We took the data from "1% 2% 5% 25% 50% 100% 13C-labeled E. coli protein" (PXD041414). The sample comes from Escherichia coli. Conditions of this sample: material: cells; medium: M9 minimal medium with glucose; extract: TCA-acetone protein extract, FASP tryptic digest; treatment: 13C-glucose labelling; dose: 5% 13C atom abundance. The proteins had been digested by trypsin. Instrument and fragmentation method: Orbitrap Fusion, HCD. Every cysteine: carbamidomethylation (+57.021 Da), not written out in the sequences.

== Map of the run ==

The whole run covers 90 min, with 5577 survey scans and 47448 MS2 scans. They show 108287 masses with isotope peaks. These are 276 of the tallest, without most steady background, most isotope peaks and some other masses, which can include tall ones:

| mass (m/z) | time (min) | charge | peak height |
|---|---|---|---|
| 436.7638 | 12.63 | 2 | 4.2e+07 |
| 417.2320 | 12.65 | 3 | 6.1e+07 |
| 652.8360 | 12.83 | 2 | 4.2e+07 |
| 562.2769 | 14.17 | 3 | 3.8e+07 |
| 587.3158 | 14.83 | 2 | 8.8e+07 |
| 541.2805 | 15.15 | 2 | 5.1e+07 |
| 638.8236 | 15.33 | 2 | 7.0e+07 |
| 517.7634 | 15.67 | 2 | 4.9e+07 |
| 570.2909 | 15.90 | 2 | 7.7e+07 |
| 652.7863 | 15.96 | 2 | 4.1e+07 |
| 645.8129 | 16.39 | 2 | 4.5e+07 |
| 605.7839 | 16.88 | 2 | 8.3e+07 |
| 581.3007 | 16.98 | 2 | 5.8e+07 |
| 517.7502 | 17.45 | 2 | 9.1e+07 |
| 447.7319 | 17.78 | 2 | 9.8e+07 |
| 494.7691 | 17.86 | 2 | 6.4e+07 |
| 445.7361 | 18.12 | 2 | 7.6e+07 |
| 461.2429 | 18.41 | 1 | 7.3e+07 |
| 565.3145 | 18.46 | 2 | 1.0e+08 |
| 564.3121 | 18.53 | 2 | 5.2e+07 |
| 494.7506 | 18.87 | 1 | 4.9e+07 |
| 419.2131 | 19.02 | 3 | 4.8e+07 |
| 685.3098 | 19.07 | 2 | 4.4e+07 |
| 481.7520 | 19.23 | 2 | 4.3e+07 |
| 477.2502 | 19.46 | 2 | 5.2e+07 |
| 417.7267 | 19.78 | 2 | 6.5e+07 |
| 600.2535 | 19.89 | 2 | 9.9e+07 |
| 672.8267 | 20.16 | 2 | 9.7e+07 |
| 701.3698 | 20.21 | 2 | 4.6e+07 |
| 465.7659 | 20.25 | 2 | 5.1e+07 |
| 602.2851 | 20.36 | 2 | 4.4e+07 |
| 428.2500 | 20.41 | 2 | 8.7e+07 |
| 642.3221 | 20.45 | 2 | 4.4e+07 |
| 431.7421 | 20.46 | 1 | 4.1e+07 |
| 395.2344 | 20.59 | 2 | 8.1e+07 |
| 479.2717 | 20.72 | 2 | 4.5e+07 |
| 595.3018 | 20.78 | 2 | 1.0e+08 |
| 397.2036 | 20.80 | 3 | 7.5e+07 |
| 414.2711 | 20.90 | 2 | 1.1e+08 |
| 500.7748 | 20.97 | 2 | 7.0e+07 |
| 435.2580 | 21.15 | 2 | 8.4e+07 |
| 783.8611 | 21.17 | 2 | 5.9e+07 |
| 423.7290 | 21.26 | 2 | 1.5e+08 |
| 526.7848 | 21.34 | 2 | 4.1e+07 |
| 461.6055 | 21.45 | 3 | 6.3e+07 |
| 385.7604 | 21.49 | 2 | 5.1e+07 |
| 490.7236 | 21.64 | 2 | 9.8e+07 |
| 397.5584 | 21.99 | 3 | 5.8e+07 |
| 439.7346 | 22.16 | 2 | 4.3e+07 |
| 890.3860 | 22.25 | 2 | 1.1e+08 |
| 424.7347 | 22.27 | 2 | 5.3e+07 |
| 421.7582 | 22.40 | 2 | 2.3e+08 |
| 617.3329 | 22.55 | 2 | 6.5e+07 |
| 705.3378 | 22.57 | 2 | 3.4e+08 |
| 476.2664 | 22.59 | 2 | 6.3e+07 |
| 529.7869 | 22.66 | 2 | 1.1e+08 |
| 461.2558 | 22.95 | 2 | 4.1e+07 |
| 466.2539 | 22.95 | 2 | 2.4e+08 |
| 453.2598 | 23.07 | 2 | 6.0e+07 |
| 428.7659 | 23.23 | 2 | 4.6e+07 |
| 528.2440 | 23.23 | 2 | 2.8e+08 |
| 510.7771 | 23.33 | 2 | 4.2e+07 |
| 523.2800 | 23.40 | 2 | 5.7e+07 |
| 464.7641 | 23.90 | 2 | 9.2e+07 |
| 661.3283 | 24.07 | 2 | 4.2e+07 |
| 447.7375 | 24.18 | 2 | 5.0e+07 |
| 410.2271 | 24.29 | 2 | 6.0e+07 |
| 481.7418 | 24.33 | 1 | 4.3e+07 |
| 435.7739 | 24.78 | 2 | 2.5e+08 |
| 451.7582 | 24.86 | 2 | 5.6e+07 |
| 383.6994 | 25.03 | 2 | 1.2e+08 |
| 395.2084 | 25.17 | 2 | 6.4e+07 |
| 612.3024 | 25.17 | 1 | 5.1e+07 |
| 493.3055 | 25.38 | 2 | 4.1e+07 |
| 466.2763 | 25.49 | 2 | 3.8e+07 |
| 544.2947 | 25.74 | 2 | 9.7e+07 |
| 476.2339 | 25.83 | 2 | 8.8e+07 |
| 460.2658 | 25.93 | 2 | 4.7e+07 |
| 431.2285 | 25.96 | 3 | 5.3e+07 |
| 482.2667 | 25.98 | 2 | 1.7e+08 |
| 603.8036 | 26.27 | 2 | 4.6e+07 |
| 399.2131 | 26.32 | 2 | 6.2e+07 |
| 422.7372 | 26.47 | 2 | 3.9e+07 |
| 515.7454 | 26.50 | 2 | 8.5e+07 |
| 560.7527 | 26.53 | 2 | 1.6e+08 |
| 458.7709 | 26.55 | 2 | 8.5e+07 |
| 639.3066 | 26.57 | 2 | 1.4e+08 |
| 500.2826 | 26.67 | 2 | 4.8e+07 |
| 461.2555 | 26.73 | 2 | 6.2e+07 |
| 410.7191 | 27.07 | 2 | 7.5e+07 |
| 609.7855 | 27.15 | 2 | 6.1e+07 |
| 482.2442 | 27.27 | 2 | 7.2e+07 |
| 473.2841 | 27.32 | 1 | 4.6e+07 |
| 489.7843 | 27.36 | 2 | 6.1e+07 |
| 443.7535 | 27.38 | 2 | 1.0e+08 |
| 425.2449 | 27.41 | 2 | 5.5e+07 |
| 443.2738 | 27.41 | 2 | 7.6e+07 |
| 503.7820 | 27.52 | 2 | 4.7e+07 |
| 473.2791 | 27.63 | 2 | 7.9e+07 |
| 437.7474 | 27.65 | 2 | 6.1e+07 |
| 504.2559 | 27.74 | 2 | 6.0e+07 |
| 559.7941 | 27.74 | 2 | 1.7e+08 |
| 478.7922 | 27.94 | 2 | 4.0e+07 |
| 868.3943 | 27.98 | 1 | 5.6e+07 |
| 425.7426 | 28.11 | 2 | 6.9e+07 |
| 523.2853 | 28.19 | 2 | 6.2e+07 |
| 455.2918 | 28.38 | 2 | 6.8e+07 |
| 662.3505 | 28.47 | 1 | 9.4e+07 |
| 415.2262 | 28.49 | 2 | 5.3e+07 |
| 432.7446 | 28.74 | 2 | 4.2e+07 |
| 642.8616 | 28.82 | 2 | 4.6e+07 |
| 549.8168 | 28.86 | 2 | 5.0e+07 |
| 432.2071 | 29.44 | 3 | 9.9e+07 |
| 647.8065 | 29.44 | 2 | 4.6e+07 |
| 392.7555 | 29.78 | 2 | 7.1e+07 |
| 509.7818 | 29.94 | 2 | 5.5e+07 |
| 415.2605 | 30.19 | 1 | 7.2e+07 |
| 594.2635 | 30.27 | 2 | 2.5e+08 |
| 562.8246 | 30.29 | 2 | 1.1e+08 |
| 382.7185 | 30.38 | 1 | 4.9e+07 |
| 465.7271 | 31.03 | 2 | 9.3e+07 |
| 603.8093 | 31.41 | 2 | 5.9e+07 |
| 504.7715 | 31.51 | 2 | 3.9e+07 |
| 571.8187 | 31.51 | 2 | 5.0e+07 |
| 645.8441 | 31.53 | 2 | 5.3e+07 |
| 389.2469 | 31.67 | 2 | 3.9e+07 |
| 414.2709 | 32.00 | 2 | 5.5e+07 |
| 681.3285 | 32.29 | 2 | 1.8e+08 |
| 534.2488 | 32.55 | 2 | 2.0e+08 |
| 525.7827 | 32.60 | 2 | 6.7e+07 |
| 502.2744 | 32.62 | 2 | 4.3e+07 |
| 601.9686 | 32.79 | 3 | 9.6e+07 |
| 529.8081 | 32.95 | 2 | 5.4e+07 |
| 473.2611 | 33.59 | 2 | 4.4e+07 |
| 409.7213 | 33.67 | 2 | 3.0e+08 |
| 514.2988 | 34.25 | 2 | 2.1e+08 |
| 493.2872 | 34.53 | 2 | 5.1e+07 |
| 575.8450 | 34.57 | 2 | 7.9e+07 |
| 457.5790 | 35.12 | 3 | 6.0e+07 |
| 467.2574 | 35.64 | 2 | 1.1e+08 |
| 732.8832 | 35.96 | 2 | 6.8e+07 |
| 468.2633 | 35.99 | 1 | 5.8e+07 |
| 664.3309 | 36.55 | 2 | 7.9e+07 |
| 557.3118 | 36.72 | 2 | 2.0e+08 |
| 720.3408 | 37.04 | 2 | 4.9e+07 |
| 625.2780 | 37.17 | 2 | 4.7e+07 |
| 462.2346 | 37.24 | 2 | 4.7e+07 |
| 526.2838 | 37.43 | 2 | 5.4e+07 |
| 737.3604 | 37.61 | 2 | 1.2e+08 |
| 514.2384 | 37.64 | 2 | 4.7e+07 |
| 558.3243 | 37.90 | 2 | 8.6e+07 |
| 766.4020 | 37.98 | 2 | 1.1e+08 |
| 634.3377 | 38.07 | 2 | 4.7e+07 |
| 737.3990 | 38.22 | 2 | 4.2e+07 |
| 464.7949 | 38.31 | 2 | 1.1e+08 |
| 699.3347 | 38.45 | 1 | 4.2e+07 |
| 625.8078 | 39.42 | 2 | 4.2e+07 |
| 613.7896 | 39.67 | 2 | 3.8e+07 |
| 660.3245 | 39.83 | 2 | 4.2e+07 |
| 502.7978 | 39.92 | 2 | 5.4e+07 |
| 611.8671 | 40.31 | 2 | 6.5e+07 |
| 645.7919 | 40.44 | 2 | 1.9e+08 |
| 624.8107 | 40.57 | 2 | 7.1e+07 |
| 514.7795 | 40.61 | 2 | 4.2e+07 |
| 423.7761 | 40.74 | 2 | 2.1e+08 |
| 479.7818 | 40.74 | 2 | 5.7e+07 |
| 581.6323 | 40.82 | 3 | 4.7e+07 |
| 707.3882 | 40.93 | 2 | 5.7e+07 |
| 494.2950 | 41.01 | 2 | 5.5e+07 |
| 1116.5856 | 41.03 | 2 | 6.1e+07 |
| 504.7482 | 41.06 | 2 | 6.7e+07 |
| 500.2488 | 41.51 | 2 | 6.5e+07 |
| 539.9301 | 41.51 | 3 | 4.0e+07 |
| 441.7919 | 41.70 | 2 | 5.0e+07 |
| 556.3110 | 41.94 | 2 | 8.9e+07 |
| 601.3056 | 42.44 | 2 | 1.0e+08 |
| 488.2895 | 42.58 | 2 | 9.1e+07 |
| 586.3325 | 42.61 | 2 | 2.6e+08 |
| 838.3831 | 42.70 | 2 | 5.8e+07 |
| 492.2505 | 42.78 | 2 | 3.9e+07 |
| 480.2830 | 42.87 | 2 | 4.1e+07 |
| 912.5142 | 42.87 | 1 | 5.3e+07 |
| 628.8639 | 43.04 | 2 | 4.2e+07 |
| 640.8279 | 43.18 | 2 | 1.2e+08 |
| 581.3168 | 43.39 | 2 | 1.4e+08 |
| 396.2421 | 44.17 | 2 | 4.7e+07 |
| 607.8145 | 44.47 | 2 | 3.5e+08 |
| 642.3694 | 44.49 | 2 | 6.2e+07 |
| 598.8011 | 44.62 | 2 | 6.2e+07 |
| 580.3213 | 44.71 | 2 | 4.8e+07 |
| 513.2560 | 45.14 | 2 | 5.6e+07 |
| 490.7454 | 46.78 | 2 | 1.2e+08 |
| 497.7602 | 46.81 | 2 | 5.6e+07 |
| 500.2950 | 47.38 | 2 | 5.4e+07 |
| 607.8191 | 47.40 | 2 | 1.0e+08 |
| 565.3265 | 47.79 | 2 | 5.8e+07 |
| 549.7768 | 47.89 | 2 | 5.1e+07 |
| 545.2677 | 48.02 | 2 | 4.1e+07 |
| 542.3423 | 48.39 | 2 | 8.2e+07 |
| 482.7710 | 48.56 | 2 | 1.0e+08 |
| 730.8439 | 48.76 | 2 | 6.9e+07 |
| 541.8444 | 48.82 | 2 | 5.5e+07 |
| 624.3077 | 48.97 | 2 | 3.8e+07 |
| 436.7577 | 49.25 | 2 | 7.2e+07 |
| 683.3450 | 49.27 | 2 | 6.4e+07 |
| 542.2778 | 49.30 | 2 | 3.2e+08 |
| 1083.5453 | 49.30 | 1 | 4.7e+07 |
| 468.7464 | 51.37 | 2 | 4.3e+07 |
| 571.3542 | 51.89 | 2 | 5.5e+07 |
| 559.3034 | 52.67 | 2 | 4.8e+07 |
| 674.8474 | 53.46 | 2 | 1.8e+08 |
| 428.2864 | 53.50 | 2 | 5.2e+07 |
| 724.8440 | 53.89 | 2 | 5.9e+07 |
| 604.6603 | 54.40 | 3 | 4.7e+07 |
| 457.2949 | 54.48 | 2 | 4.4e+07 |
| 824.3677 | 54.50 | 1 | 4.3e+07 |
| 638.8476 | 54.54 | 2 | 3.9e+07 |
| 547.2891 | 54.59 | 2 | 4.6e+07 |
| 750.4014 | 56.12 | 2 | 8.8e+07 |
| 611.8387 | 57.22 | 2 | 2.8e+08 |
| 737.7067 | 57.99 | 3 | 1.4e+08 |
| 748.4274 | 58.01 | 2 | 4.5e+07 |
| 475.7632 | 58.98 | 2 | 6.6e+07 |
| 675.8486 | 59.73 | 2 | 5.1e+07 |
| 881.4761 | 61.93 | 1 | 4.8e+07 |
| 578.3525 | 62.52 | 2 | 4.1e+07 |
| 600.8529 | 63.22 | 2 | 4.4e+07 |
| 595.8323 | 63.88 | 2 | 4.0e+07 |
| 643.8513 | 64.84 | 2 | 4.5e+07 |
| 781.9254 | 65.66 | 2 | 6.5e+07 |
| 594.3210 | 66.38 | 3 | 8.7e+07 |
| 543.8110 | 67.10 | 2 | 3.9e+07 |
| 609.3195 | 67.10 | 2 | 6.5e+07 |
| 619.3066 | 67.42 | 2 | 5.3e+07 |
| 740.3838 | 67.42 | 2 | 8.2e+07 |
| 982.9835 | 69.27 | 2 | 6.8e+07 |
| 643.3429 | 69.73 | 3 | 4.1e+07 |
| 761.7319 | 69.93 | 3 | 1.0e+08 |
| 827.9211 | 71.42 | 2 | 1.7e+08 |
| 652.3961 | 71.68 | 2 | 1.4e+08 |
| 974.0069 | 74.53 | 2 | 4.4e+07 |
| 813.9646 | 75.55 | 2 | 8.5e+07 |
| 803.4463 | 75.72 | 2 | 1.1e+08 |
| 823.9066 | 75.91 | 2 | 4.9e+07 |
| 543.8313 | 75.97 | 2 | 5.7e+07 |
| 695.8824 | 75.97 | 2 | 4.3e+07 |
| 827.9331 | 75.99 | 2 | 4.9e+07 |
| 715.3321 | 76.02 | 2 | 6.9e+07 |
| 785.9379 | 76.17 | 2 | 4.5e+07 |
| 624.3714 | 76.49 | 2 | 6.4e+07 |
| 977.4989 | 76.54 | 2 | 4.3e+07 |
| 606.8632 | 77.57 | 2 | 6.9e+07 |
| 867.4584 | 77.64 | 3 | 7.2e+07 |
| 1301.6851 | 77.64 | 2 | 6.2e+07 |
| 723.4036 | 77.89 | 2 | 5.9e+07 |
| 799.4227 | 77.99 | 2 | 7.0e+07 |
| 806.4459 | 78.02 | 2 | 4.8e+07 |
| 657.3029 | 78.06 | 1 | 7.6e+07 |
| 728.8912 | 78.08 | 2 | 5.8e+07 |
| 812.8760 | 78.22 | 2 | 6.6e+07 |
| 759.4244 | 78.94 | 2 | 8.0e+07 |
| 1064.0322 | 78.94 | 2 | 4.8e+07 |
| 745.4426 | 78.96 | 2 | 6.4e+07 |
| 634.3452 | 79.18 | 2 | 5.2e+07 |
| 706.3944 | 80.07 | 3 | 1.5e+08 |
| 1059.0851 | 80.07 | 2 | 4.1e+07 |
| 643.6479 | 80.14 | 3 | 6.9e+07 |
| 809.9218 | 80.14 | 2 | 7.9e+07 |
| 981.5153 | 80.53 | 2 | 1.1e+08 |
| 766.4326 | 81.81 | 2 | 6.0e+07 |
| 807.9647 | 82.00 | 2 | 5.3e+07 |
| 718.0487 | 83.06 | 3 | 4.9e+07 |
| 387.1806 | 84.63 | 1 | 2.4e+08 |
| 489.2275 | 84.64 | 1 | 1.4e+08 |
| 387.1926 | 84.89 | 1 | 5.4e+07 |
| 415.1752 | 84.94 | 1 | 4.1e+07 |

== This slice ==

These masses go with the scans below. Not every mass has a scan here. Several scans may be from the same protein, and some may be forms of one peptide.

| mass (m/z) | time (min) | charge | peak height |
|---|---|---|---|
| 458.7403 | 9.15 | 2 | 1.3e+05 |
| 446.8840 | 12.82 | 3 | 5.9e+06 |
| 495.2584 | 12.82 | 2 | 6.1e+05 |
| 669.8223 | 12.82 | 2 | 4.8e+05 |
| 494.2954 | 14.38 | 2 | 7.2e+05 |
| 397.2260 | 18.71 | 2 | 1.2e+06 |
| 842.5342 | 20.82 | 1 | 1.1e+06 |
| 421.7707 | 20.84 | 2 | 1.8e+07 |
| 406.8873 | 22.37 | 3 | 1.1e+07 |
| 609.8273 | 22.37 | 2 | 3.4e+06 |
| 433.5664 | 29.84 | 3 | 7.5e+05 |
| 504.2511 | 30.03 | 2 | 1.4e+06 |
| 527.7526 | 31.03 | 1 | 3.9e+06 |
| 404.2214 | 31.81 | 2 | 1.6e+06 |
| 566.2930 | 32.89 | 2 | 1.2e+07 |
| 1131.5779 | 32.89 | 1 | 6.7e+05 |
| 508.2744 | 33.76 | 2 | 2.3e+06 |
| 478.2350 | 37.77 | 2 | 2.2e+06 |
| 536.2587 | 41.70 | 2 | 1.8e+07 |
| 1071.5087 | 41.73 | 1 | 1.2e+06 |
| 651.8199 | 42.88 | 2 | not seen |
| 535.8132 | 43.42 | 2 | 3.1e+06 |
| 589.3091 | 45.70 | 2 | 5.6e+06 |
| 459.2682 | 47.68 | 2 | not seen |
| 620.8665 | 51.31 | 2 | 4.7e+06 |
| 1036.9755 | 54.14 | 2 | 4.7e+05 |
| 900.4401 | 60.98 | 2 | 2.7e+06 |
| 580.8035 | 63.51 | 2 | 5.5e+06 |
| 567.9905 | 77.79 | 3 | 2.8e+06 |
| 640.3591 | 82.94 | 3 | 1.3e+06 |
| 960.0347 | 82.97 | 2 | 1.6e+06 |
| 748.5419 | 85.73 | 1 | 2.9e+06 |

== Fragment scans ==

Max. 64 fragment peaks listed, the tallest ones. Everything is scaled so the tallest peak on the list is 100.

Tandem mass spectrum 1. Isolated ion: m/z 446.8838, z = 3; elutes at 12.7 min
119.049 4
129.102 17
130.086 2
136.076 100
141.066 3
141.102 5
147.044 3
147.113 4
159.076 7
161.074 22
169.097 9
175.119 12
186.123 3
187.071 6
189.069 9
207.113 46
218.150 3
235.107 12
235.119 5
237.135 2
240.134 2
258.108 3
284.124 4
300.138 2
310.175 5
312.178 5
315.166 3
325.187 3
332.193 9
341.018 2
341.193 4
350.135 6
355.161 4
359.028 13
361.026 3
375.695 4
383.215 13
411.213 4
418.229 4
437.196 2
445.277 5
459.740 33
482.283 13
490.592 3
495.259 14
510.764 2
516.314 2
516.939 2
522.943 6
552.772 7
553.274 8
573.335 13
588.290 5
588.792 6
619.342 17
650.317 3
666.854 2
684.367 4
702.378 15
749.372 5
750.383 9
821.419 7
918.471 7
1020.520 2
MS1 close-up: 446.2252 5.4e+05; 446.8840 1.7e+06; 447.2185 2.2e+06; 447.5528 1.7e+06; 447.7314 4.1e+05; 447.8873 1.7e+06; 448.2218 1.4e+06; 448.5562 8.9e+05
Ion assignments: {"y1": 175.119, "y2": 312.178, "y3": 383.215, "y4": 482.283, "y5": 619.342, "y5(2+)": 310.175, "y6": 750.383, "y6(2+)": 375.695, "y7": 821.419, "y7(2+)": 411.213, "y8": 918.471, "y8(2+)": 459.740, "y9(2+)": 495.259, "y10(2+)": 552.772, "y11(2+)": 588.290, "b2": 235.107, "b3": 350.135, "a2": 207.113, "int AP-CO": 141.102, "int AD-CO": 159.076, "int AP": 169.097, "int AD": 187.071, "int HV": 237.135, "int APA": 240.134, "int ADA": 258.108, "int DAP": 284.124, "int PAM": 300.138, "int ADAP": 355.161, "int PAMH": 437.196, "Imm-Y": 136.076, "y10(2+) isotope": 553.274, "y11(2+) isotope": 588.792}
Likeliest peptide: YADAPAMHVAHR - confident, 99%
Source protein: Formate-dependent phosphoribosylglycinamide formyltransferase (purT, P33221)

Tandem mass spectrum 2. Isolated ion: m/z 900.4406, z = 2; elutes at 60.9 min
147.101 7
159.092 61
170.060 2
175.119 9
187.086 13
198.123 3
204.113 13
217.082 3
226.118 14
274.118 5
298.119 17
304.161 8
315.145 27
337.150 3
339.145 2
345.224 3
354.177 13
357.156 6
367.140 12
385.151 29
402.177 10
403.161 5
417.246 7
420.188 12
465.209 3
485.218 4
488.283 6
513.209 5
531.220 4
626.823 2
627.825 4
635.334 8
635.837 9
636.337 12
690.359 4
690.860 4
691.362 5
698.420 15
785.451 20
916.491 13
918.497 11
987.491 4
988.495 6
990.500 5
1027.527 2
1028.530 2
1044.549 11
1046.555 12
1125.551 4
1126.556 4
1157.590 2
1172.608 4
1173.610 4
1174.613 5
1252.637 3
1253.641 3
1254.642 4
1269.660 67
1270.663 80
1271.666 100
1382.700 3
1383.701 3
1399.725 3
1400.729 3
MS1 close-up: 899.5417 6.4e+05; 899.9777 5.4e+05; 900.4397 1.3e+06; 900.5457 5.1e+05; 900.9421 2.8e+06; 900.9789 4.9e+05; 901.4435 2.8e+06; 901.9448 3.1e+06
Ion assignments: {"y1": 175.119, "y2": 304.161, "y3": 417.246, "y4": 488.283, "y6": 698.420, "y7": 785.451, "y8": 916.491, "y9": 1044.549, "y10": 1172.608, "y11": 1269.660, "y11(2+)": 635.334, "b2": 217.082, "b3": 403.161, "b4": 531.220, "y9-NH3": 1027.527, "y11-NH3": 1252.637, "y11-NH3(2+)": 626.823, "y12-H2O(2+)": 690.359, "b3-H2O": 385.151, "b4-H2O": 513.209, "int QPQ": 354.177, "int SWQ": 402.177, "int PQQM": 485.218, "Imm-W": 159.092, "y11(2+) isotope": 635.837, "y11(2+) 2nd isotope": 636.337, "y12-H2O(2+) isotope": 690.860, "y12-H2O(2+) 2nd isotope": 691.362, "y9-NH3 isotope": 1028.530, "y10 isotope": 1173.610, "y10 2nd isotope": 1174.613, "y11-NH3 isotope": 1253.641, "y11-NH3 2nd isotope": 1254.642, "y11 isotope": 1270.663, "y11 2nd isotope": 1271.666}
Likeliest peptide: ESWQPQQMSPLALER - confident, 99%
Source protein: Formate-dependent phosphoribosylglycinamide formyltransferase (purT, P33221)

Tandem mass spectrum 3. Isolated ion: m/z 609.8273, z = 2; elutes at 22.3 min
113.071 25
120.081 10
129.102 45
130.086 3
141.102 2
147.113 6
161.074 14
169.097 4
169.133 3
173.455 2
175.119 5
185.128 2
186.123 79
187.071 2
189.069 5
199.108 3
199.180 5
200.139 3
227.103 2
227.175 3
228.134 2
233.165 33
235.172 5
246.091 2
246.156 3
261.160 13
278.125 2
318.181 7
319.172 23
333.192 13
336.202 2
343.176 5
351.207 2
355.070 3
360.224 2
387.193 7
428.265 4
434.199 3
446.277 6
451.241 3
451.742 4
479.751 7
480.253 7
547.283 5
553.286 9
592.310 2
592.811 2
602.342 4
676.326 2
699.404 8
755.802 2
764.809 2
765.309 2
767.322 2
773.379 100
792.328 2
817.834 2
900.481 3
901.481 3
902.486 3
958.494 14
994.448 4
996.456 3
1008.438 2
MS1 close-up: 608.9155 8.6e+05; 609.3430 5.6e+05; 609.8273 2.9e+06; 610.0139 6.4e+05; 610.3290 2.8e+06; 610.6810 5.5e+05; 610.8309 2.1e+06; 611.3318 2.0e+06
Ion assignments: {"y1": 175.119, "y3": 319.172, "y4": 434.199, "y5": 547.283, "y6": 676.326, "y7": 773.379, "y7(2+)": 387.193, "y8": 901.481, "y8(2+)": 451.241, "y9": 958.494, "y9(2+)": 479.751, "y10(2+)": 553.286, "b2": 261.160, "b3": 318.181, "b4": 446.277, "b8": 900.481, "b4-H2O": 428.265, "a2": 233.165, "int GK": 186.123, "int PE-CO": 199.108, "int PE": 227.103, "int FGK": 333.192, "Imm-F": 120.081, "y9(2+) isotope": 480.253, "y8 isotope": 902.486}
Likeliest peptide: LFGKPEIDGSR - confident, 99%
Source protein: Formate-dependent phosphoribosylglycinamide formyltransferase (purT, P33221)

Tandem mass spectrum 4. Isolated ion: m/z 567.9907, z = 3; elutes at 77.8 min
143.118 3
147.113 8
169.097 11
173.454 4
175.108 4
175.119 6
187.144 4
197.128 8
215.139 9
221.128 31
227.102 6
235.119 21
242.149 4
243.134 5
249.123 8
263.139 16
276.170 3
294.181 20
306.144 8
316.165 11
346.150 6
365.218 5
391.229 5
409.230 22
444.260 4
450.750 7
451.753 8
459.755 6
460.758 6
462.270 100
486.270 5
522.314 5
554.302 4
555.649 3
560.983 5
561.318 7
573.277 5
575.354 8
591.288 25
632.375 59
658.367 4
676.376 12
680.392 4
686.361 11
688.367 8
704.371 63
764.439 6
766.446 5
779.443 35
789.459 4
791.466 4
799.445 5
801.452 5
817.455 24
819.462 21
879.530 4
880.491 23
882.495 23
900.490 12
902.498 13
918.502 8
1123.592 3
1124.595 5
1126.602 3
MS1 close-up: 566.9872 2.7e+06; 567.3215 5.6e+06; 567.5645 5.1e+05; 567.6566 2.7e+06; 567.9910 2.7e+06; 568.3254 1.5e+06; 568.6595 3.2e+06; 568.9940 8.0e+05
Ion assignments: {"y1": 175.119, "y3": 409.230, "y4": 522.314, "b11(2+)": 561.318}
Likeliest peptide: ASSLKALTTFTGLPHR via the M+2 peak - tentative, 60%
Source protein: UDP-N-acetylmuramoylalanine--D-glutamate ligase (murD, Q8X9Y9), if the peptide is right

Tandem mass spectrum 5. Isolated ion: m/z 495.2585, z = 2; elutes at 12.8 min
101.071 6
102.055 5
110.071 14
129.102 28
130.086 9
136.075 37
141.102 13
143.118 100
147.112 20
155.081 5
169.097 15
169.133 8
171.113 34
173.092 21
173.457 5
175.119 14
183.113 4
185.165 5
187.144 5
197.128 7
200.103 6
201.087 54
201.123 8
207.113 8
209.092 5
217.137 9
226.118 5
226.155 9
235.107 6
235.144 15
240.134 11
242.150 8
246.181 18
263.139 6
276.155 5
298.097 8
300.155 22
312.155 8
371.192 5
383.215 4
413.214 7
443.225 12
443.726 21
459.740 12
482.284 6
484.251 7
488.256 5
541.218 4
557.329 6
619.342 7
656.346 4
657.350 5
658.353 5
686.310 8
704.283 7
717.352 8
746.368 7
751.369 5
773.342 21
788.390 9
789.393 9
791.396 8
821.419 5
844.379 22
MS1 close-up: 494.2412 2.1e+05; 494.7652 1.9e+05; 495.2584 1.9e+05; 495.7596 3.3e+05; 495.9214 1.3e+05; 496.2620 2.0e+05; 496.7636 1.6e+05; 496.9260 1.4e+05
Relative to scan 1, this peptide measures about 349.13 Da lighter. The two peak together, so the shorter may have broken off the longer in the ion source. The peaks in common include scan 1's y1, y3, y4, y5, y7 and y8(2+).
Ion assignments: {"y1": 175.119, "y3": 383.215, "y4": 482.284, "y5": 619.342, "y7": 821.419, "y8(2+)": 459.740, "b2": 169.097, "b3": 240.134, "a2": 141.102, "Imm-H": 110.071}
Likeliest peptide: APAMHVAHR - fairly confident, 90%
Source protein: Formate-dependent phosphoribosylglycinamide formyltransferase (purT, P33221)

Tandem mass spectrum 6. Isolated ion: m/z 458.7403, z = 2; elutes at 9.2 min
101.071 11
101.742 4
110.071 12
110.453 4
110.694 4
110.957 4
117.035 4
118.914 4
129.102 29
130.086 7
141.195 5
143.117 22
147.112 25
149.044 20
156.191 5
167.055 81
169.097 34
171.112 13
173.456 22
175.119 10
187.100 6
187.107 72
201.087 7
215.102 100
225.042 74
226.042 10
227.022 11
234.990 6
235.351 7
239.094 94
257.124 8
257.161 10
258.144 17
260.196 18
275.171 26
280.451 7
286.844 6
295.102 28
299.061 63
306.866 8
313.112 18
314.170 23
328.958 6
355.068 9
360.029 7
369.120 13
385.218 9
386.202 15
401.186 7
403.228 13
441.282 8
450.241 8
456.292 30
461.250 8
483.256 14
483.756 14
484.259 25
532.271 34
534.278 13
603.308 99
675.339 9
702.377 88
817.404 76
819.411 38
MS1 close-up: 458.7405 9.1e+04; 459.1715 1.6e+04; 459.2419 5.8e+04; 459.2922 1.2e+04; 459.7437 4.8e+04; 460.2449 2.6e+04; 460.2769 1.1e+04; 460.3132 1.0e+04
Ion assignments: {"y1": 147.112, "y2": 275.171, "y3": 403.228, "y4": 532.271, "y5": 603.308, "y6": 702.377, "y7": 817.404, "b2": 215.102, "b3": 314.170, "y1-H2O": 129.102, "y1-NH3": 130.086, "y2-H2O": 257.161, "y2-NH3": 258.144, "y3-H2O": 385.218, "y3-NH3": 386.202, "a2": 187.107, "int VA-CO": 143.117, "int VA": 171.112, "int AE": 201.087, "int QQ": 257.124, "Imm-Q": 101.071}
Likeliest peptide: VDVAEQQK - confident, 99%
Source protein: Quinone oxidoreductase 1 (qorA, P28304)

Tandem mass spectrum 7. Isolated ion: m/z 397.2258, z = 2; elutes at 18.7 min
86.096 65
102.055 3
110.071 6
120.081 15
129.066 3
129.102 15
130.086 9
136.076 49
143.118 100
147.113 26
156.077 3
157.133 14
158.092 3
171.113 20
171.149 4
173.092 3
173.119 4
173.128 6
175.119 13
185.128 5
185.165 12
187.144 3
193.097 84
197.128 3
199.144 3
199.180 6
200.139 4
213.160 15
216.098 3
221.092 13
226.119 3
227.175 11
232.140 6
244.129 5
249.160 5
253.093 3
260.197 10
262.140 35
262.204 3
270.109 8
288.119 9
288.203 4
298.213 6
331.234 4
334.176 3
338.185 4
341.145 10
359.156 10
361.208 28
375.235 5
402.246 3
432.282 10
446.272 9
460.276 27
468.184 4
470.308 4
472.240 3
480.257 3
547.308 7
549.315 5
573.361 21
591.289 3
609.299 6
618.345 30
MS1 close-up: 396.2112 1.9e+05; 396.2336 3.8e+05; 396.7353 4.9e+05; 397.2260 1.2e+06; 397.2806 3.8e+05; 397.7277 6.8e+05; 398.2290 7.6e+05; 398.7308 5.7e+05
Ion assignments: {"y1": 147.113, "y2": 262.140, "y3": 361.208, "y4": 460.276, "y5": 573.361, "b2": 221.092, "b3": 334.176, "y1-H2O": 129.102, "y1-NH3": 130.086, "y2-H2O": 244.129, "a2": 193.097, "int VV-CO": 171.149, "int IV-CO": 185.165, "int VV": 199.144, "int IV": 213.160, "Imm-L/I": 86.096, "Imm-Y": 136.076}
Likeliest peptide: GYIVVDK - confident, 98%
Source protein: Glutathione reductase (gor, P06715)

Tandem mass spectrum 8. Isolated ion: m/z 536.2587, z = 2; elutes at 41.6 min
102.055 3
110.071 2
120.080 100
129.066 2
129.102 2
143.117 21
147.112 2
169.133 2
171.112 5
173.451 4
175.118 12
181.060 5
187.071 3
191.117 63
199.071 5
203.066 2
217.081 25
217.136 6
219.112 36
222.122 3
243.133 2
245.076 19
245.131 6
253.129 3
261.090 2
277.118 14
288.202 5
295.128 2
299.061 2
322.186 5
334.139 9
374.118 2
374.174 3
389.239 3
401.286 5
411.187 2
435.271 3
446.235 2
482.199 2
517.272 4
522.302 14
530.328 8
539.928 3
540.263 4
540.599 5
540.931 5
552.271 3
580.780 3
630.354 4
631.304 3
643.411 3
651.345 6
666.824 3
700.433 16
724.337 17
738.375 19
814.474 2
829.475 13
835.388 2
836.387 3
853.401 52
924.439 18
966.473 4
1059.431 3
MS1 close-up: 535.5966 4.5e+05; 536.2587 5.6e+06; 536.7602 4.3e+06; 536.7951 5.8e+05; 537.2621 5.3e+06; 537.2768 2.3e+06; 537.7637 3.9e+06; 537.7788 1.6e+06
Ion assignments: {"y1": 175.118, "y2": 322.186, "y3": 435.271, "y4": 522.302, "y5": 651.345, "y6": 738.375, "y7": 853.401, "y8": 924.439, "b2": 219.112, "b3": 334.139, "y7-H2O": 835.388, "a2": 191.117, "int AD": 187.071, "int SE-H2O": 199.071, "int DS": 203.066, "int SE": 217.081, "Imm-E": 102.055, "Imm-F": 120.080}
Likeliest peptide: FADSESLFR - confident, 99%
Source protein: Formate-dependent phosphoribosylglycinamide formyltransferase (purT, P33221)

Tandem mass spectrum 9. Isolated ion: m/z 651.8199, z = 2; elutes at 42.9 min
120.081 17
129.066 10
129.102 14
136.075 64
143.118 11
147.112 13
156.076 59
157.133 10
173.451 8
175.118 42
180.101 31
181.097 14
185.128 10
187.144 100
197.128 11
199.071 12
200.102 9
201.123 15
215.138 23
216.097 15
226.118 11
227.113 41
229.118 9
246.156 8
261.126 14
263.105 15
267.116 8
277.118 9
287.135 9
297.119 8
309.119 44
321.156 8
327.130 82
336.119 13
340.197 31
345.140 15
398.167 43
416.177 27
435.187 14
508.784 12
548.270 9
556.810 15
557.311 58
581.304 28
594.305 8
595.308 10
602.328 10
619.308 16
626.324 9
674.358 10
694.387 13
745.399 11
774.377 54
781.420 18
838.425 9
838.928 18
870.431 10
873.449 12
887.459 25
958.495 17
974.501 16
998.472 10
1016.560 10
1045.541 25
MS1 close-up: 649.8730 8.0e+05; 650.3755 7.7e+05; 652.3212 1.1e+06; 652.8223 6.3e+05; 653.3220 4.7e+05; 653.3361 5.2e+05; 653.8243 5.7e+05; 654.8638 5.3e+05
Ion assignments: {"y1": 156.076, "y2": 227.113, "y3": 340.197, "y5": 602.328, "y7": 774.377, "y8": 887.459, "y9": 958.495, "b3": 345.140, "b4": 416.177, "b2-H2O": 199.071, "b3-H2O": 327.130, "b4-H2O": 398.167, "int SQA": 287.135, "int GDY": 336.119, "int GDYV": 435.187, "Imm-Y": 136.075}
Likeliest peptide: ESQAIGDYVLAH - confident, 99%
Source protein: AMP nucleosidase (amn, P0AE13)

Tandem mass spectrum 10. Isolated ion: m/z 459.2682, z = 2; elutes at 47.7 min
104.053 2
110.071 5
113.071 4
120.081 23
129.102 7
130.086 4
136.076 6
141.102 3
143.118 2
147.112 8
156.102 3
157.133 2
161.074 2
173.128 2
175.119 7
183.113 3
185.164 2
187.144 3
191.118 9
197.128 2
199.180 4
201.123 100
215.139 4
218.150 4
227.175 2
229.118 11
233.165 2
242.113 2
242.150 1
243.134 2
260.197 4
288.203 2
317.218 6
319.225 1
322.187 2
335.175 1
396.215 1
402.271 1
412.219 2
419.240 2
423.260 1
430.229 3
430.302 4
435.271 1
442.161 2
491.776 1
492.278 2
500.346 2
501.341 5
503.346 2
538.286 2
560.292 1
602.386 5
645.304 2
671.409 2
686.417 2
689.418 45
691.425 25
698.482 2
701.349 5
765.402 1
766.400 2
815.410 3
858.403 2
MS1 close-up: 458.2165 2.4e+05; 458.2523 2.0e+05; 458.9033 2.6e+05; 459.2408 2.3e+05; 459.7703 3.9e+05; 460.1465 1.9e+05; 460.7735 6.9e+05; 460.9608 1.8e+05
Ion assignments: {"y1": 147.112, "y2": 260.197, "y3": 317.218, "y4": 430.302, "y5": 501.341, "y6": 602.386, "y7": 689.418, "b2": 229.118, "y1-H2O": 129.102, "y1-NH3": 130.086, "y7-H2O": 671.409, "a2": 201.123, "int ALG": 242.150}
Likeliest peptide: DISTALGLK - confident, 99%
Source protein: HTH-type transcriptional repressor AllR (allR, P0ACN6)

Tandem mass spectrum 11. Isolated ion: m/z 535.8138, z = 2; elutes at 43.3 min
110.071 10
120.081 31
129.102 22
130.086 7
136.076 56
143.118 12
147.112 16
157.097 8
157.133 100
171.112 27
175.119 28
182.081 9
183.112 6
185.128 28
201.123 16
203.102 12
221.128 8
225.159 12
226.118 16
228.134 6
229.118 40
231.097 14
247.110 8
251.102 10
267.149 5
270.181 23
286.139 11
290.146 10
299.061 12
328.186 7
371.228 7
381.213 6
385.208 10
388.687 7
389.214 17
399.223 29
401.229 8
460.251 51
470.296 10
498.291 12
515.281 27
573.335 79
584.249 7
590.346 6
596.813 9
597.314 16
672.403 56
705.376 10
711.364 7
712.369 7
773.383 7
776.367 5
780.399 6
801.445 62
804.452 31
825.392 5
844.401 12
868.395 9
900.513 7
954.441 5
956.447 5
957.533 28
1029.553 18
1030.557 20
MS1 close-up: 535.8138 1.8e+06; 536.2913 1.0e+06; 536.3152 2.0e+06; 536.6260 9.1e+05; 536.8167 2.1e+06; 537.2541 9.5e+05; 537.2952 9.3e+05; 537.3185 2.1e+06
Ion assignments: {"y1": 175.119, "y2": 290.146, "y3": 389.214, "y4": 460.251, "y5": 573.335, "y6": 672.403, "y7": 801.445, "y7(2+)": 401.229, "y8": 900.513, "y9": 957.533, "b2": 171.112, "b3": 270.181, "b4": 399.223, "b5": 498.291, "b4-H2O": 381.213, "a2": 143.118, "a4": 371.228, "a5": 470.296, "int GVE": 286.139, "int VEV": 328.186, "int GVEV": 385.208}
Likeliest peptide: LGVEVIAVDR - confident, 99%
Source protein: Formate-dependent phosphoribosylglycinamide formyltransferase (purT, P33221)

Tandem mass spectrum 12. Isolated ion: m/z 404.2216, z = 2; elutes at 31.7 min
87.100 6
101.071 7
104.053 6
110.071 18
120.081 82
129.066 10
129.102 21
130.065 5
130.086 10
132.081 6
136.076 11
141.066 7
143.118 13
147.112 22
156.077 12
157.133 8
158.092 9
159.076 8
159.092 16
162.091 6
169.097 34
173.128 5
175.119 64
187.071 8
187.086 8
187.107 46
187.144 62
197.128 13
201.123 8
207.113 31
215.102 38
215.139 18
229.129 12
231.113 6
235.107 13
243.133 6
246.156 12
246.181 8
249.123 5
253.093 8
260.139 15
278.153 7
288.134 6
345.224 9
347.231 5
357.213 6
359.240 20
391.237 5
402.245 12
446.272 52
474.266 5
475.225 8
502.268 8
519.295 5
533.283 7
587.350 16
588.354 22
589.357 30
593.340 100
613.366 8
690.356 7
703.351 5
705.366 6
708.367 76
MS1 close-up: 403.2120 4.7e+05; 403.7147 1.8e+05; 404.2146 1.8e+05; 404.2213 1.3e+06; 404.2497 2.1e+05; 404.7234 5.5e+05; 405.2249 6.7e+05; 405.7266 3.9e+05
Ion assignments: {"y1": 175.119, "y2": 246.156, "y3": 359.240, "y4": 446.272, "y5": 593.340, "y6": 708.367, "b2": 215.102, "y1-NH3": 158.092, "y2-NH3": 229.129, "y6-H2O": 690.356, "a2": 187.107, "int SL-CO": 173.128, "int SL": 201.123, "int FS-CO": 207.113, "int FS": 235.107, "Imm-F": 120.081}
Likeliest peptide: VDFSLAR - confident, 99%
Source protein: AMP nucleosidase (amn, P0AE13)

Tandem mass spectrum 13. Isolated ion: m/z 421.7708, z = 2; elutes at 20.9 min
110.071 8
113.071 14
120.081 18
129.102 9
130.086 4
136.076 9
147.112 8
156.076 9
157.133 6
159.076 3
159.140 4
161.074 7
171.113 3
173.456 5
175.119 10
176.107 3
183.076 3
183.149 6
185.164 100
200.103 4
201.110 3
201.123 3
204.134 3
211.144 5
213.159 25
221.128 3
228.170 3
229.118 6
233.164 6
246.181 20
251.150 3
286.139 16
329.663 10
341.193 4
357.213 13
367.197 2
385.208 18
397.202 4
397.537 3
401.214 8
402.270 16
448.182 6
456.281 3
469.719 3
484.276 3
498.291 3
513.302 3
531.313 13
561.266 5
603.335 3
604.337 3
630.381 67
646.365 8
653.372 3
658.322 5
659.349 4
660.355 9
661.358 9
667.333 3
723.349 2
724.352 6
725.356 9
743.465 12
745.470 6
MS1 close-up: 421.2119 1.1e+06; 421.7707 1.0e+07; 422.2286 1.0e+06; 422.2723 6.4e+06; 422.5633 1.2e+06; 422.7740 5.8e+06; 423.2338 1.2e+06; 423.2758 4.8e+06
Ion assignments: {"y1": 147.112, "y2": 246.181, "y4": 402.270, "y5": 531.313, "y6": 630.381, "y7": 743.465, "b2": 213.159, "b5": 498.291, "y1-H2O": 129.102, "y1-NH3": 130.086, "y2-H2O": 228.170, "y5-H2O": 513.302, "a2": 185.164, "int VE-CO": 201.123, "int VE": 229.118, "int VEG": 286.139, "int VEGV": 385.208}
Likeliest peptide: VIVEGVVK - confident, 99%
Source protein: Formate-dependent phosphoribosylglycinamide formyltransferase (purT, P33221)

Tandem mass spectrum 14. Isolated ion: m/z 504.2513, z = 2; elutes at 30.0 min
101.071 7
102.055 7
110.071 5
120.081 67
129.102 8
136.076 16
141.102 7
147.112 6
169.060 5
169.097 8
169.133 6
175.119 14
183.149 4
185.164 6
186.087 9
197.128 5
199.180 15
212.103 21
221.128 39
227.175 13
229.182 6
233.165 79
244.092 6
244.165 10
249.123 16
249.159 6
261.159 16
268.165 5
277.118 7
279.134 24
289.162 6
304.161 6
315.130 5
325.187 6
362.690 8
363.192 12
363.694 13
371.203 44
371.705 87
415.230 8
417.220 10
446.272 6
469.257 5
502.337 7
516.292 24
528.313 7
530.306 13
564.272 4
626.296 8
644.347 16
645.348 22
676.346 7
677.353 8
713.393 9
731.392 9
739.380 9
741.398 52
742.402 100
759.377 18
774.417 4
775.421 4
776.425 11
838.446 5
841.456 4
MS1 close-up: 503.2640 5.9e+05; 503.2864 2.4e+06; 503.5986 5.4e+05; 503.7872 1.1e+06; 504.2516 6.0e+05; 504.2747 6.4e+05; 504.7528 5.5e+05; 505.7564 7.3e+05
Ion assignments: {"y1": 175.119, "y4": 516.292, "y6": 759.377, "b2": 249.123, "a2": 221.128, "Imm-E": 102.055, "Imm-F": 120.081}
Likeliest peptide: TFNEPPFR - confident, 98%
Source protein: AMP nucleosidase (amn, P0AE13)

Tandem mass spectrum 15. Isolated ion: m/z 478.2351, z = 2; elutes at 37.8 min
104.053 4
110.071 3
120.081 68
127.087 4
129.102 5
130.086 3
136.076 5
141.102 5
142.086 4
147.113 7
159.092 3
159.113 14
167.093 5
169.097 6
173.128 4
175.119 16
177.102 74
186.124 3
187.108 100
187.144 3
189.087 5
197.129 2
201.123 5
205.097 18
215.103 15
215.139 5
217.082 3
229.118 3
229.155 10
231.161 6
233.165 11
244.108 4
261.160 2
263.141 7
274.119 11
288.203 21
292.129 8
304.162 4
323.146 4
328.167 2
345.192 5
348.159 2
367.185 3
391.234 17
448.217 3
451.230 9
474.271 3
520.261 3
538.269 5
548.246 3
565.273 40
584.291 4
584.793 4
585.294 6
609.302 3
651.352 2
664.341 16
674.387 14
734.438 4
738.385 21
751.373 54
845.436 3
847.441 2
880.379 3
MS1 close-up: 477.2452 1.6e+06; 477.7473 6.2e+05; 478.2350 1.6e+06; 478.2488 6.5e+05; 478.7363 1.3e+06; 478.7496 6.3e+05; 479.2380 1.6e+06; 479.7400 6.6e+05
Ion assignments: {"y1": 175.119, "y2": 304.162, "y3": 451.230, "y4": 565.273, "y5": 664.341, "y6": 751.373, "b2": 205.097, "b3": 292.129, "y4-NH3": 548.246, "y6-H2O(2+)": 367.185, "b3-H2O": 274.119, "a2": 177.102, "int SV-CO": 159.113, "int SV-H2O": 169.097, "int SV": 187.108, "int FSVN": 448.217, "Imm-F": 120.081}
Likeliest peptide: GFSVNFER - confident, 99%
Source protein: Cytidylate kinase (cmk, P0A6I2)
Another precursor seems to contribute: DVSIM(+15.99)PFK [z=2] - y1 147.113, b2 215.103, y3 391.234, y4 538.269, y5 651.352, y6 738.385

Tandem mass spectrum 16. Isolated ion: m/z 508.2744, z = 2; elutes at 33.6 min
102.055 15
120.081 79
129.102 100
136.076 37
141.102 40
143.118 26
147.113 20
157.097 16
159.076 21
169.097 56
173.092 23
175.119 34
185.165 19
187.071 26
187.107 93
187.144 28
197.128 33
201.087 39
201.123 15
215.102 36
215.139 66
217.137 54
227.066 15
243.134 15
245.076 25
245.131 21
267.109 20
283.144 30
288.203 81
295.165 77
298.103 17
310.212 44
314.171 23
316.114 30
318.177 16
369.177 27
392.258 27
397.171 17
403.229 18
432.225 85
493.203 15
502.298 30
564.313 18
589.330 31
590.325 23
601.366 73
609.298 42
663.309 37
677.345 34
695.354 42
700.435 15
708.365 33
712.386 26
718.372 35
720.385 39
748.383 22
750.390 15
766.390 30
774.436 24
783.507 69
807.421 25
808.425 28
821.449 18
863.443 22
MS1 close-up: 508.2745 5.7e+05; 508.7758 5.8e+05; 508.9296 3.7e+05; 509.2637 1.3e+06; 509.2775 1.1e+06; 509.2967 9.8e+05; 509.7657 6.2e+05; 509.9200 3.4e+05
Ion assignments: {"y1": 175.119, "y2": 288.203, "y3": 403.229, "y4": 502.298, "y5": 601.366, "y6": 700.435, "b2": 245.076, "b3": 316.114, "b2-H2O": 227.066, "b3-H2O": 298.103, "b4-H2O": 397.171, "a1": 102.055}
Likeliest peptide: EDAVVVDLR - confident, 99%
Source protein: Uncharacterized protein YibN (yibN, P0AG29)

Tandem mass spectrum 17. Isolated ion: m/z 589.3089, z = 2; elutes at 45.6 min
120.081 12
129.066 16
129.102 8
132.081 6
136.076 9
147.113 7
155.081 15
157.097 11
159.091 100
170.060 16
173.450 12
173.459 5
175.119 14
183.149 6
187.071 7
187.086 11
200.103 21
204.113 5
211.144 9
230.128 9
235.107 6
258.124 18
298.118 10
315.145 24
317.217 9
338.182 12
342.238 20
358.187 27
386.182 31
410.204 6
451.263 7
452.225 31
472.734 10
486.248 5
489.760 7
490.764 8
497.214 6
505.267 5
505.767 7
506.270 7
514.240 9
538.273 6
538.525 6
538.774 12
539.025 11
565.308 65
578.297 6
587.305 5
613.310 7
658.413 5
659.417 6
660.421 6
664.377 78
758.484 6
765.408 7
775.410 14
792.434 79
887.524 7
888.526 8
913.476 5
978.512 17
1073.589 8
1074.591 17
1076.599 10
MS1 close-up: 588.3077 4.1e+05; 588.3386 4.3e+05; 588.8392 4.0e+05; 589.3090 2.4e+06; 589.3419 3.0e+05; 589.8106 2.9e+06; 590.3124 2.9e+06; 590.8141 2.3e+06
Ion assignments: {"y1": 175.119, "y2": 338.182, "y3": 452.225, "y4": 565.308, "y5": 664.377, "y6": 792.434, "y7": 978.512, "y7(2+)": 489.760, "b2": 129.066, "b3": 200.103, "b4": 386.182, "b5": 514.240, "b6": 613.310, "y6-NH3": 775.410, "b5-NH3": 497.214, "a4": 358.187, "a5": 486.248, "int AW-CO": 230.128, "int AW": 258.124, "int WQ": 315.145, "Imm-Y": 136.076, "Imm-W": 159.091}
Likeliest peptide: AGAWQVINYR - confident, 99%
Source protein: Quinone oxidoreductase 1 (qorA, P28304)

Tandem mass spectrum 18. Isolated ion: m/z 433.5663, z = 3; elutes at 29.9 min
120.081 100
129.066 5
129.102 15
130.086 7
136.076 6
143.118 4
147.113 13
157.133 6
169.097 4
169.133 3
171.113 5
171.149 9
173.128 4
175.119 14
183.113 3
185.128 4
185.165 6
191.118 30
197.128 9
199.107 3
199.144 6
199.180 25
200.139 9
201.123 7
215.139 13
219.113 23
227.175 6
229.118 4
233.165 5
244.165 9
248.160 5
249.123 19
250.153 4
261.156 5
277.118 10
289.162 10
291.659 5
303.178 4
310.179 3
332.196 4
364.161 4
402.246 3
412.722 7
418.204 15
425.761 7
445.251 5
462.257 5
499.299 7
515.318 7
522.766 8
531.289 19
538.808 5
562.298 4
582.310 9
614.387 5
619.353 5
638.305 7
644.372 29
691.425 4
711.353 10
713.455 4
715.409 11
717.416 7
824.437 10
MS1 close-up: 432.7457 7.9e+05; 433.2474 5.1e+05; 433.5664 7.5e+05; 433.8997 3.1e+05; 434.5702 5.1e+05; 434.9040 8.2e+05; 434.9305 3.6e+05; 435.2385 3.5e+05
Ion assignments: {"y1": 175.119, "y4": 445.251, "y5": 582.310, "y5(2+)": 291.659, "y6": 711.353, "y7": 824.437, "y7(2+)": 412.722, "y8(2+)": 462.257, "b2": 277.118, "a2": 249.123, "Imm-F": 120.081}
Likeliest peptide: FEVVLEHNGVR - confident, 99%
Source protein: UDP-N-acetylmuramoylalanine--D-glutamate ligase (murD, Q8X9Y9)

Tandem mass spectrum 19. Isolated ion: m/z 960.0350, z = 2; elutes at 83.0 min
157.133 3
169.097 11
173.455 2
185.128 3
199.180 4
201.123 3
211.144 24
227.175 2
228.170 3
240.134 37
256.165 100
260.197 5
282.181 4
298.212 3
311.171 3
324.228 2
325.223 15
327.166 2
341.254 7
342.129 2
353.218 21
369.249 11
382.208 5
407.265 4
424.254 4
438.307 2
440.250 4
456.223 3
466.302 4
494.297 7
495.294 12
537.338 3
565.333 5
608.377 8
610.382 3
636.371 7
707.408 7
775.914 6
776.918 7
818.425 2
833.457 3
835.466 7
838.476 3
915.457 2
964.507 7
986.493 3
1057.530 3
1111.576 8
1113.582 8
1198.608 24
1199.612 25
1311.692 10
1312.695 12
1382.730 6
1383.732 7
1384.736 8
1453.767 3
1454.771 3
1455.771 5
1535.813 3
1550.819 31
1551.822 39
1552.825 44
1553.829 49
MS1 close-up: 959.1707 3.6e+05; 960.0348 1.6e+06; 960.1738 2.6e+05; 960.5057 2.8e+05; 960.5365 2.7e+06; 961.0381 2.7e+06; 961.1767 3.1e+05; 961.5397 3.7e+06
Ion assignments: {"y2": 260.197, "y3": 407.265, "y4": 494.297, "y5": 565.333, "y6": 636.371, "y7": 707.408, "y8": 835.466, "y9": 964.507, "y10": 1111.576, "y11": 1198.608, "y12": 1311.692, "y13": 1382.730, "y14": 1453.767, "y15": 1550.819, "y15(2+)": 775.914, "b3": 256.165, "b4": 369.249, "b5": 466.302, "b6": 537.338, "b7": 608.377, "a3": 228.170, "a4": 341.254, "a5": 438.307, "int PAA": 240.134, "int LPA": 282.181, "int AIL": 298.212, "int ILP": 324.228, "int LPAA": 353.218, "int PAAIS": 440.250, "y11 isotope": 1199.612, "y12 isotope": 1312.695, "y13 isotope": 1383.732, "y13 2nd isotope": 1384.736, "y14 isotope": 1454.771, "y14 2nd isotope": 1455.771, "y15 isotope": 1551.822, "y15 2nd isotope": 1552.825, "y15 3rd isotope": 1553.829}
Likeliest peptide: AAILPAAISFEQAAASFLK - confident, 99%
Source protein: Quinone oxidoreductase 1 (qorA, P28304)

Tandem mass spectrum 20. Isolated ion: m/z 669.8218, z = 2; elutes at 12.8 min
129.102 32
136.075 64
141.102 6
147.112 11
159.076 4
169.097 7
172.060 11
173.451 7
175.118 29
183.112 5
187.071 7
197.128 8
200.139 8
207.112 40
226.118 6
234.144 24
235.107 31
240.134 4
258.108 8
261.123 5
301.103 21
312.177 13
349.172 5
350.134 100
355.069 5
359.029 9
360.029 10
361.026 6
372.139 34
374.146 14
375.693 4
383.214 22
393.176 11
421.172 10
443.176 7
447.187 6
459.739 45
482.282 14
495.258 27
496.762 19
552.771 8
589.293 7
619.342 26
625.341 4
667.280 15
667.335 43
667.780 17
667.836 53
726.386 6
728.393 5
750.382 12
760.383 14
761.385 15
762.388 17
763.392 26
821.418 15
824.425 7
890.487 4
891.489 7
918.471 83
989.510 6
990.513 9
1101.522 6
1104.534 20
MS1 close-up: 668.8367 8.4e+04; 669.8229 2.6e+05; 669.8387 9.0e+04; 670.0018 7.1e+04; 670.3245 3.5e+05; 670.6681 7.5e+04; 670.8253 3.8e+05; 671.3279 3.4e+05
The same neutral mass as scan 1, in a different charge state and at about the same time. The peaks in common include scan 1's y5, y6, y6(2+), y7, y8, y8(2+), y9(2+) and y10(2+).
Ion assignments: {"y1": 175.118, "y2": 312.177, "y3": 383.214, "y4": 482.282, "y5": 619.342, "y6": 750.382, "y6(2+)": 375.693, "y7": 821.418, "y8": 918.471, "y8(2+)": 459.739, "y9": 989.510, "y9(2+)": 495.258, "y10": 1104.534, "y10(2+)": 552.771, "b2": 235.107, "b3": 350.134, "b4": 421.172, "a2": 207.112, "a4": 393.176, "int AP-CO": 141.102, "int AD-CO": 159.076, "int AP": 169.097, "int AD": 187.071, "int APA": 240.134, "int ADA": 258.108, "Imm-Y": 136.075}
Likeliest peptide: YADAPAMHVAHR - confident, 99%
Source protein: Formate-dependent phosphoribosylglycinamide formyltransferase (purT, P33221)

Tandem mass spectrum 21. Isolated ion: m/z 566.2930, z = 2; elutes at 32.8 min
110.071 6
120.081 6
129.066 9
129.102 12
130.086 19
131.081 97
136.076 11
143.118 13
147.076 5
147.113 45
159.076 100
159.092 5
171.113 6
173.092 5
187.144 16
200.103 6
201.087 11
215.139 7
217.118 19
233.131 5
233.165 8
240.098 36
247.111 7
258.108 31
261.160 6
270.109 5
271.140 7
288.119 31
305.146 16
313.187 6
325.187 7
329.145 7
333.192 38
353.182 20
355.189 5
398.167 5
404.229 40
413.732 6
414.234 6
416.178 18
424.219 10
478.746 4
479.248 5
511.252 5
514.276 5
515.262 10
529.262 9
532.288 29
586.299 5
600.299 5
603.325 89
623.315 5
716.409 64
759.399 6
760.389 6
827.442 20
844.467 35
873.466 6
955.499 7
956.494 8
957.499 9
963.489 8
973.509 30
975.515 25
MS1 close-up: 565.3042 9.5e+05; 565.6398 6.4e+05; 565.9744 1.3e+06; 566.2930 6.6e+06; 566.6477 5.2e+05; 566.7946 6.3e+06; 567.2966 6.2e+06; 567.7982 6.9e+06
Ion assignments: {"y1": 147.113, "y2": 333.192, "y3": 404.229, "y4": 532.288, "y5": 603.325, "y6": 716.409, "y7": 844.467, "y8": 973.509, "b2": 159.076, "b3": 288.119, "b4": 416.178, "b5": 529.262, "b6": 600.299, "y1-H2O": 129.102, "y1-NH3": 130.086, "y4-H2O": 514.276, "y4-NH3": 515.262, "y5-NH3": 586.299, "y7-NH3": 827.442, "y8-H2O": 955.499, "y8-NH3(2+)": 478.746, "b3-H2O": 270.109, "b4-H2O": 398.167, "b5-H2O": 511.252, "a2": 131.081, "int AE-CO": 173.092, "int AQ": 200.103, "int AE": 201.087, "int EQ-H2O": 240.098, "int EQ": 258.108, "int AQA": 271.140, "int QLA": 313.187, "int AEQ": 329.145, "Imm-W": 159.092, "y8-NH3(2+) isotope": 479.248}
Likeliest peptide: SAEQLAQAWK - confident, 99%
Source protein: Formate-dependent phosphoribosylglycinamide formyltransferase (purT, P33221)

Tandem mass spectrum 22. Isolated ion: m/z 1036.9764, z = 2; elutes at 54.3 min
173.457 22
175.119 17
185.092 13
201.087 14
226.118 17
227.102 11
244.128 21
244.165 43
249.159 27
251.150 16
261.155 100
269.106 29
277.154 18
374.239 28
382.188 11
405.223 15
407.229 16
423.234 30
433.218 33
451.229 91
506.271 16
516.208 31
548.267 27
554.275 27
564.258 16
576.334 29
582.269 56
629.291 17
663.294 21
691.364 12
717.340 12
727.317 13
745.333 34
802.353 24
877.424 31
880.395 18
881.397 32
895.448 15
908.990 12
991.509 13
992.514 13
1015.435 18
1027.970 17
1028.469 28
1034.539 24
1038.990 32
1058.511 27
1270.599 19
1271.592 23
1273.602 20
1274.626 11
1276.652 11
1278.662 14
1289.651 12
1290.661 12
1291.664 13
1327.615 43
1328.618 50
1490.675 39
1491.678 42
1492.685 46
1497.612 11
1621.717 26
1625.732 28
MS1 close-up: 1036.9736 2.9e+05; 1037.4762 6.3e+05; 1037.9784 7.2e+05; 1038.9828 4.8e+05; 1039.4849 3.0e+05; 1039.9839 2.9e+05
Ion assignments: {"y2": 261.155, "y3": 374.239, "y5": 576.334, "y6": 691.364, "y8": 895.448, "y9": 1058.511, "y11": 1270.599, "y12": 1327.615, "y13": 1490.675, "y14": 1621.717, "b2": 201.087, "b4": 451.229, "b5": 582.269, "b6": 745.333, "b7": 802.353, "y2-NH3": 244.128, "b4-H2O": 433.218, "b5-H2O": 564.258, "b6-H2O": 727.317, "b8-H2O": 881.397, "a4": 423.234, "a5": 554.275, "a6": 717.340, "int IH": 251.150, "int HM": 269.106, "int IHM": 382.188, "y11 isotope": 1271.592, "y12 isotope": 1328.618, "y13 isotope": 1491.678, "y13 2nd isotope": 1492.685}
Likeliest peptide: EAIHMYGPDYGFDTTINK via the M+1 peak - confident, 99%
Source protein: Glutathione reductase (gor, P06715)

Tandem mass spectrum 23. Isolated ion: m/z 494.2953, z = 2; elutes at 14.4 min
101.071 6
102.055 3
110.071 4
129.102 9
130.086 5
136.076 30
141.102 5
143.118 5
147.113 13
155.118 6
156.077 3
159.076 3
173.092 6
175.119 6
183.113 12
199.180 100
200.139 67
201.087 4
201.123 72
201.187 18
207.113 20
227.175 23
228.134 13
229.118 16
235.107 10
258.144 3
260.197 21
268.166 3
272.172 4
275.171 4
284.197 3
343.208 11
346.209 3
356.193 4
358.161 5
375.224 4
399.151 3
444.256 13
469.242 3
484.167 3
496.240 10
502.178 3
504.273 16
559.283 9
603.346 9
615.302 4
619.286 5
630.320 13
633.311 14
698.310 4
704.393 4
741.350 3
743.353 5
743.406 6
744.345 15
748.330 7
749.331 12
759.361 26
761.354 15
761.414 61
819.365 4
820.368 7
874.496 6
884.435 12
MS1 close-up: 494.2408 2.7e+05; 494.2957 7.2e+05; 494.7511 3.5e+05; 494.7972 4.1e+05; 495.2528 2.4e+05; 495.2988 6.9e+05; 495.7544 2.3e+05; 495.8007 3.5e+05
Ion assignments: {"y1": 147.113, "y2": 275.171, "y3": 346.209, "y5": 504.273, "y6": 603.346, "y7": 704.393, "y8": 761.414, "y9": 874.496, "b2": 227.175, "b3": 284.197, "y1-H2O": 129.102, "y1-NH3": 130.086, "y2-NH3": 258.144, "y8-H2O": 743.406, "a2": 199.180, "Imm-Q": 101.071}
Likeliest peptide: LIGTVGTAQK - confident, 99%
Source protein: Quinone oxidoreductase 1 (qorA, P28304)

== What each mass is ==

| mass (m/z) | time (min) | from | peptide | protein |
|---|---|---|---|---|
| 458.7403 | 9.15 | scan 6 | VDVAEQQK | qorA |
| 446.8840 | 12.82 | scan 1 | YADAPAMHVAHR | purT |
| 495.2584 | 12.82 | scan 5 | APAMHVAHR | purT |
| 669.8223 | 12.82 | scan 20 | YADAPAMHVAHR | purT |
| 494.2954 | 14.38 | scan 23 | LIGTVGTAQK | qorA |
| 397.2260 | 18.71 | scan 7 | GYIVVDK | gor |
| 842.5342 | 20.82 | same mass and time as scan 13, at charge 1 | VIVEGVVK | purT |
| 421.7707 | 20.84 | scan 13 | VIVEGVVK | purT |
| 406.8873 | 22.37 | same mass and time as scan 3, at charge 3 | LFGKPEIDGSR | purT |
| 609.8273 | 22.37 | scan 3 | LFGKPEIDGSR | purT |
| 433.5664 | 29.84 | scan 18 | FEVVLEHNGVR | murD |
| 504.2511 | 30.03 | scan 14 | TFNEPPFR | amn |
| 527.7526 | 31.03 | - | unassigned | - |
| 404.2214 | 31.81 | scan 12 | VDFSLAR | amn |
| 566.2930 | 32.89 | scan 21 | SAEQLAQAWK | purT |
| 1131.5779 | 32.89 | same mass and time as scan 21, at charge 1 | SAEQLAQAWK | purT |
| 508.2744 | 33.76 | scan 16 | EDAVVVDLR | yibN |
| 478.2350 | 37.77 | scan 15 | GFSVNFER | cmk |
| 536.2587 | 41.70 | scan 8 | FADSESLFR | purT |
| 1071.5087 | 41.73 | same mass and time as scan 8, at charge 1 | FADSESLFR | purT |
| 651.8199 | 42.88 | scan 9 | ESQAIGDYVLAH | amn |
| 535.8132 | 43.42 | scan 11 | LGVEVIAVDR | purT |
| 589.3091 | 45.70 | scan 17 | AGAWQVINYR | qorA |
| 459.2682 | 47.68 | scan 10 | DISTALGLK | allR |
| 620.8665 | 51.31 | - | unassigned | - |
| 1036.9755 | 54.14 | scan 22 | EAIHMYGPDYGFDTTINK via the M+1 peak | gor |
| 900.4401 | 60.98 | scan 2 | ESWQPQQMSPLALER | purT |
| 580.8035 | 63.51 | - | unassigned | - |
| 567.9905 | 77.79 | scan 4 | ASSLKALTTFTGLPHR via the M+2 peak (uncertain) | murD, if the peptide is right |
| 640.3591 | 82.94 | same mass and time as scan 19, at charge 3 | AAILPAAISFEQAAASFLK | qorA |
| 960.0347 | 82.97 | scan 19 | AAILPAAISFEQAAASFLK | qorA |
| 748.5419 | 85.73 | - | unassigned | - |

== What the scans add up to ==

- Scans 1, 2, 3, 5, 8, 11, 13, 20 and 21: 8 peptides of Formate-dependent phosphoribosylglycinamide formyltransferase (purT, P33221). These scans cover residues 34-55, 134-142, 170-179, 192-199, 232-246 and 352-362 of its 392 residues.
- Scans 6, 17, 19 and 23: 4 peptides of Quinone oxidoreductase 1 (qorA, P28304). These scans cover residues 106-124, 168-177, 184-193 and 294-301 of its 327 residues.
- Scans 7 and 22: 2 peptides of Glutathione reductase (gor, P06715). These scans cover residues 61-78 and 283-289 of its 450 residues.
- Scans 9, 12 and 14: 3 peptides of AMP nucleosidase (amn, P0AE13). These scans cover residues 179-185, 311-322 and 477-484 of its 484 residues.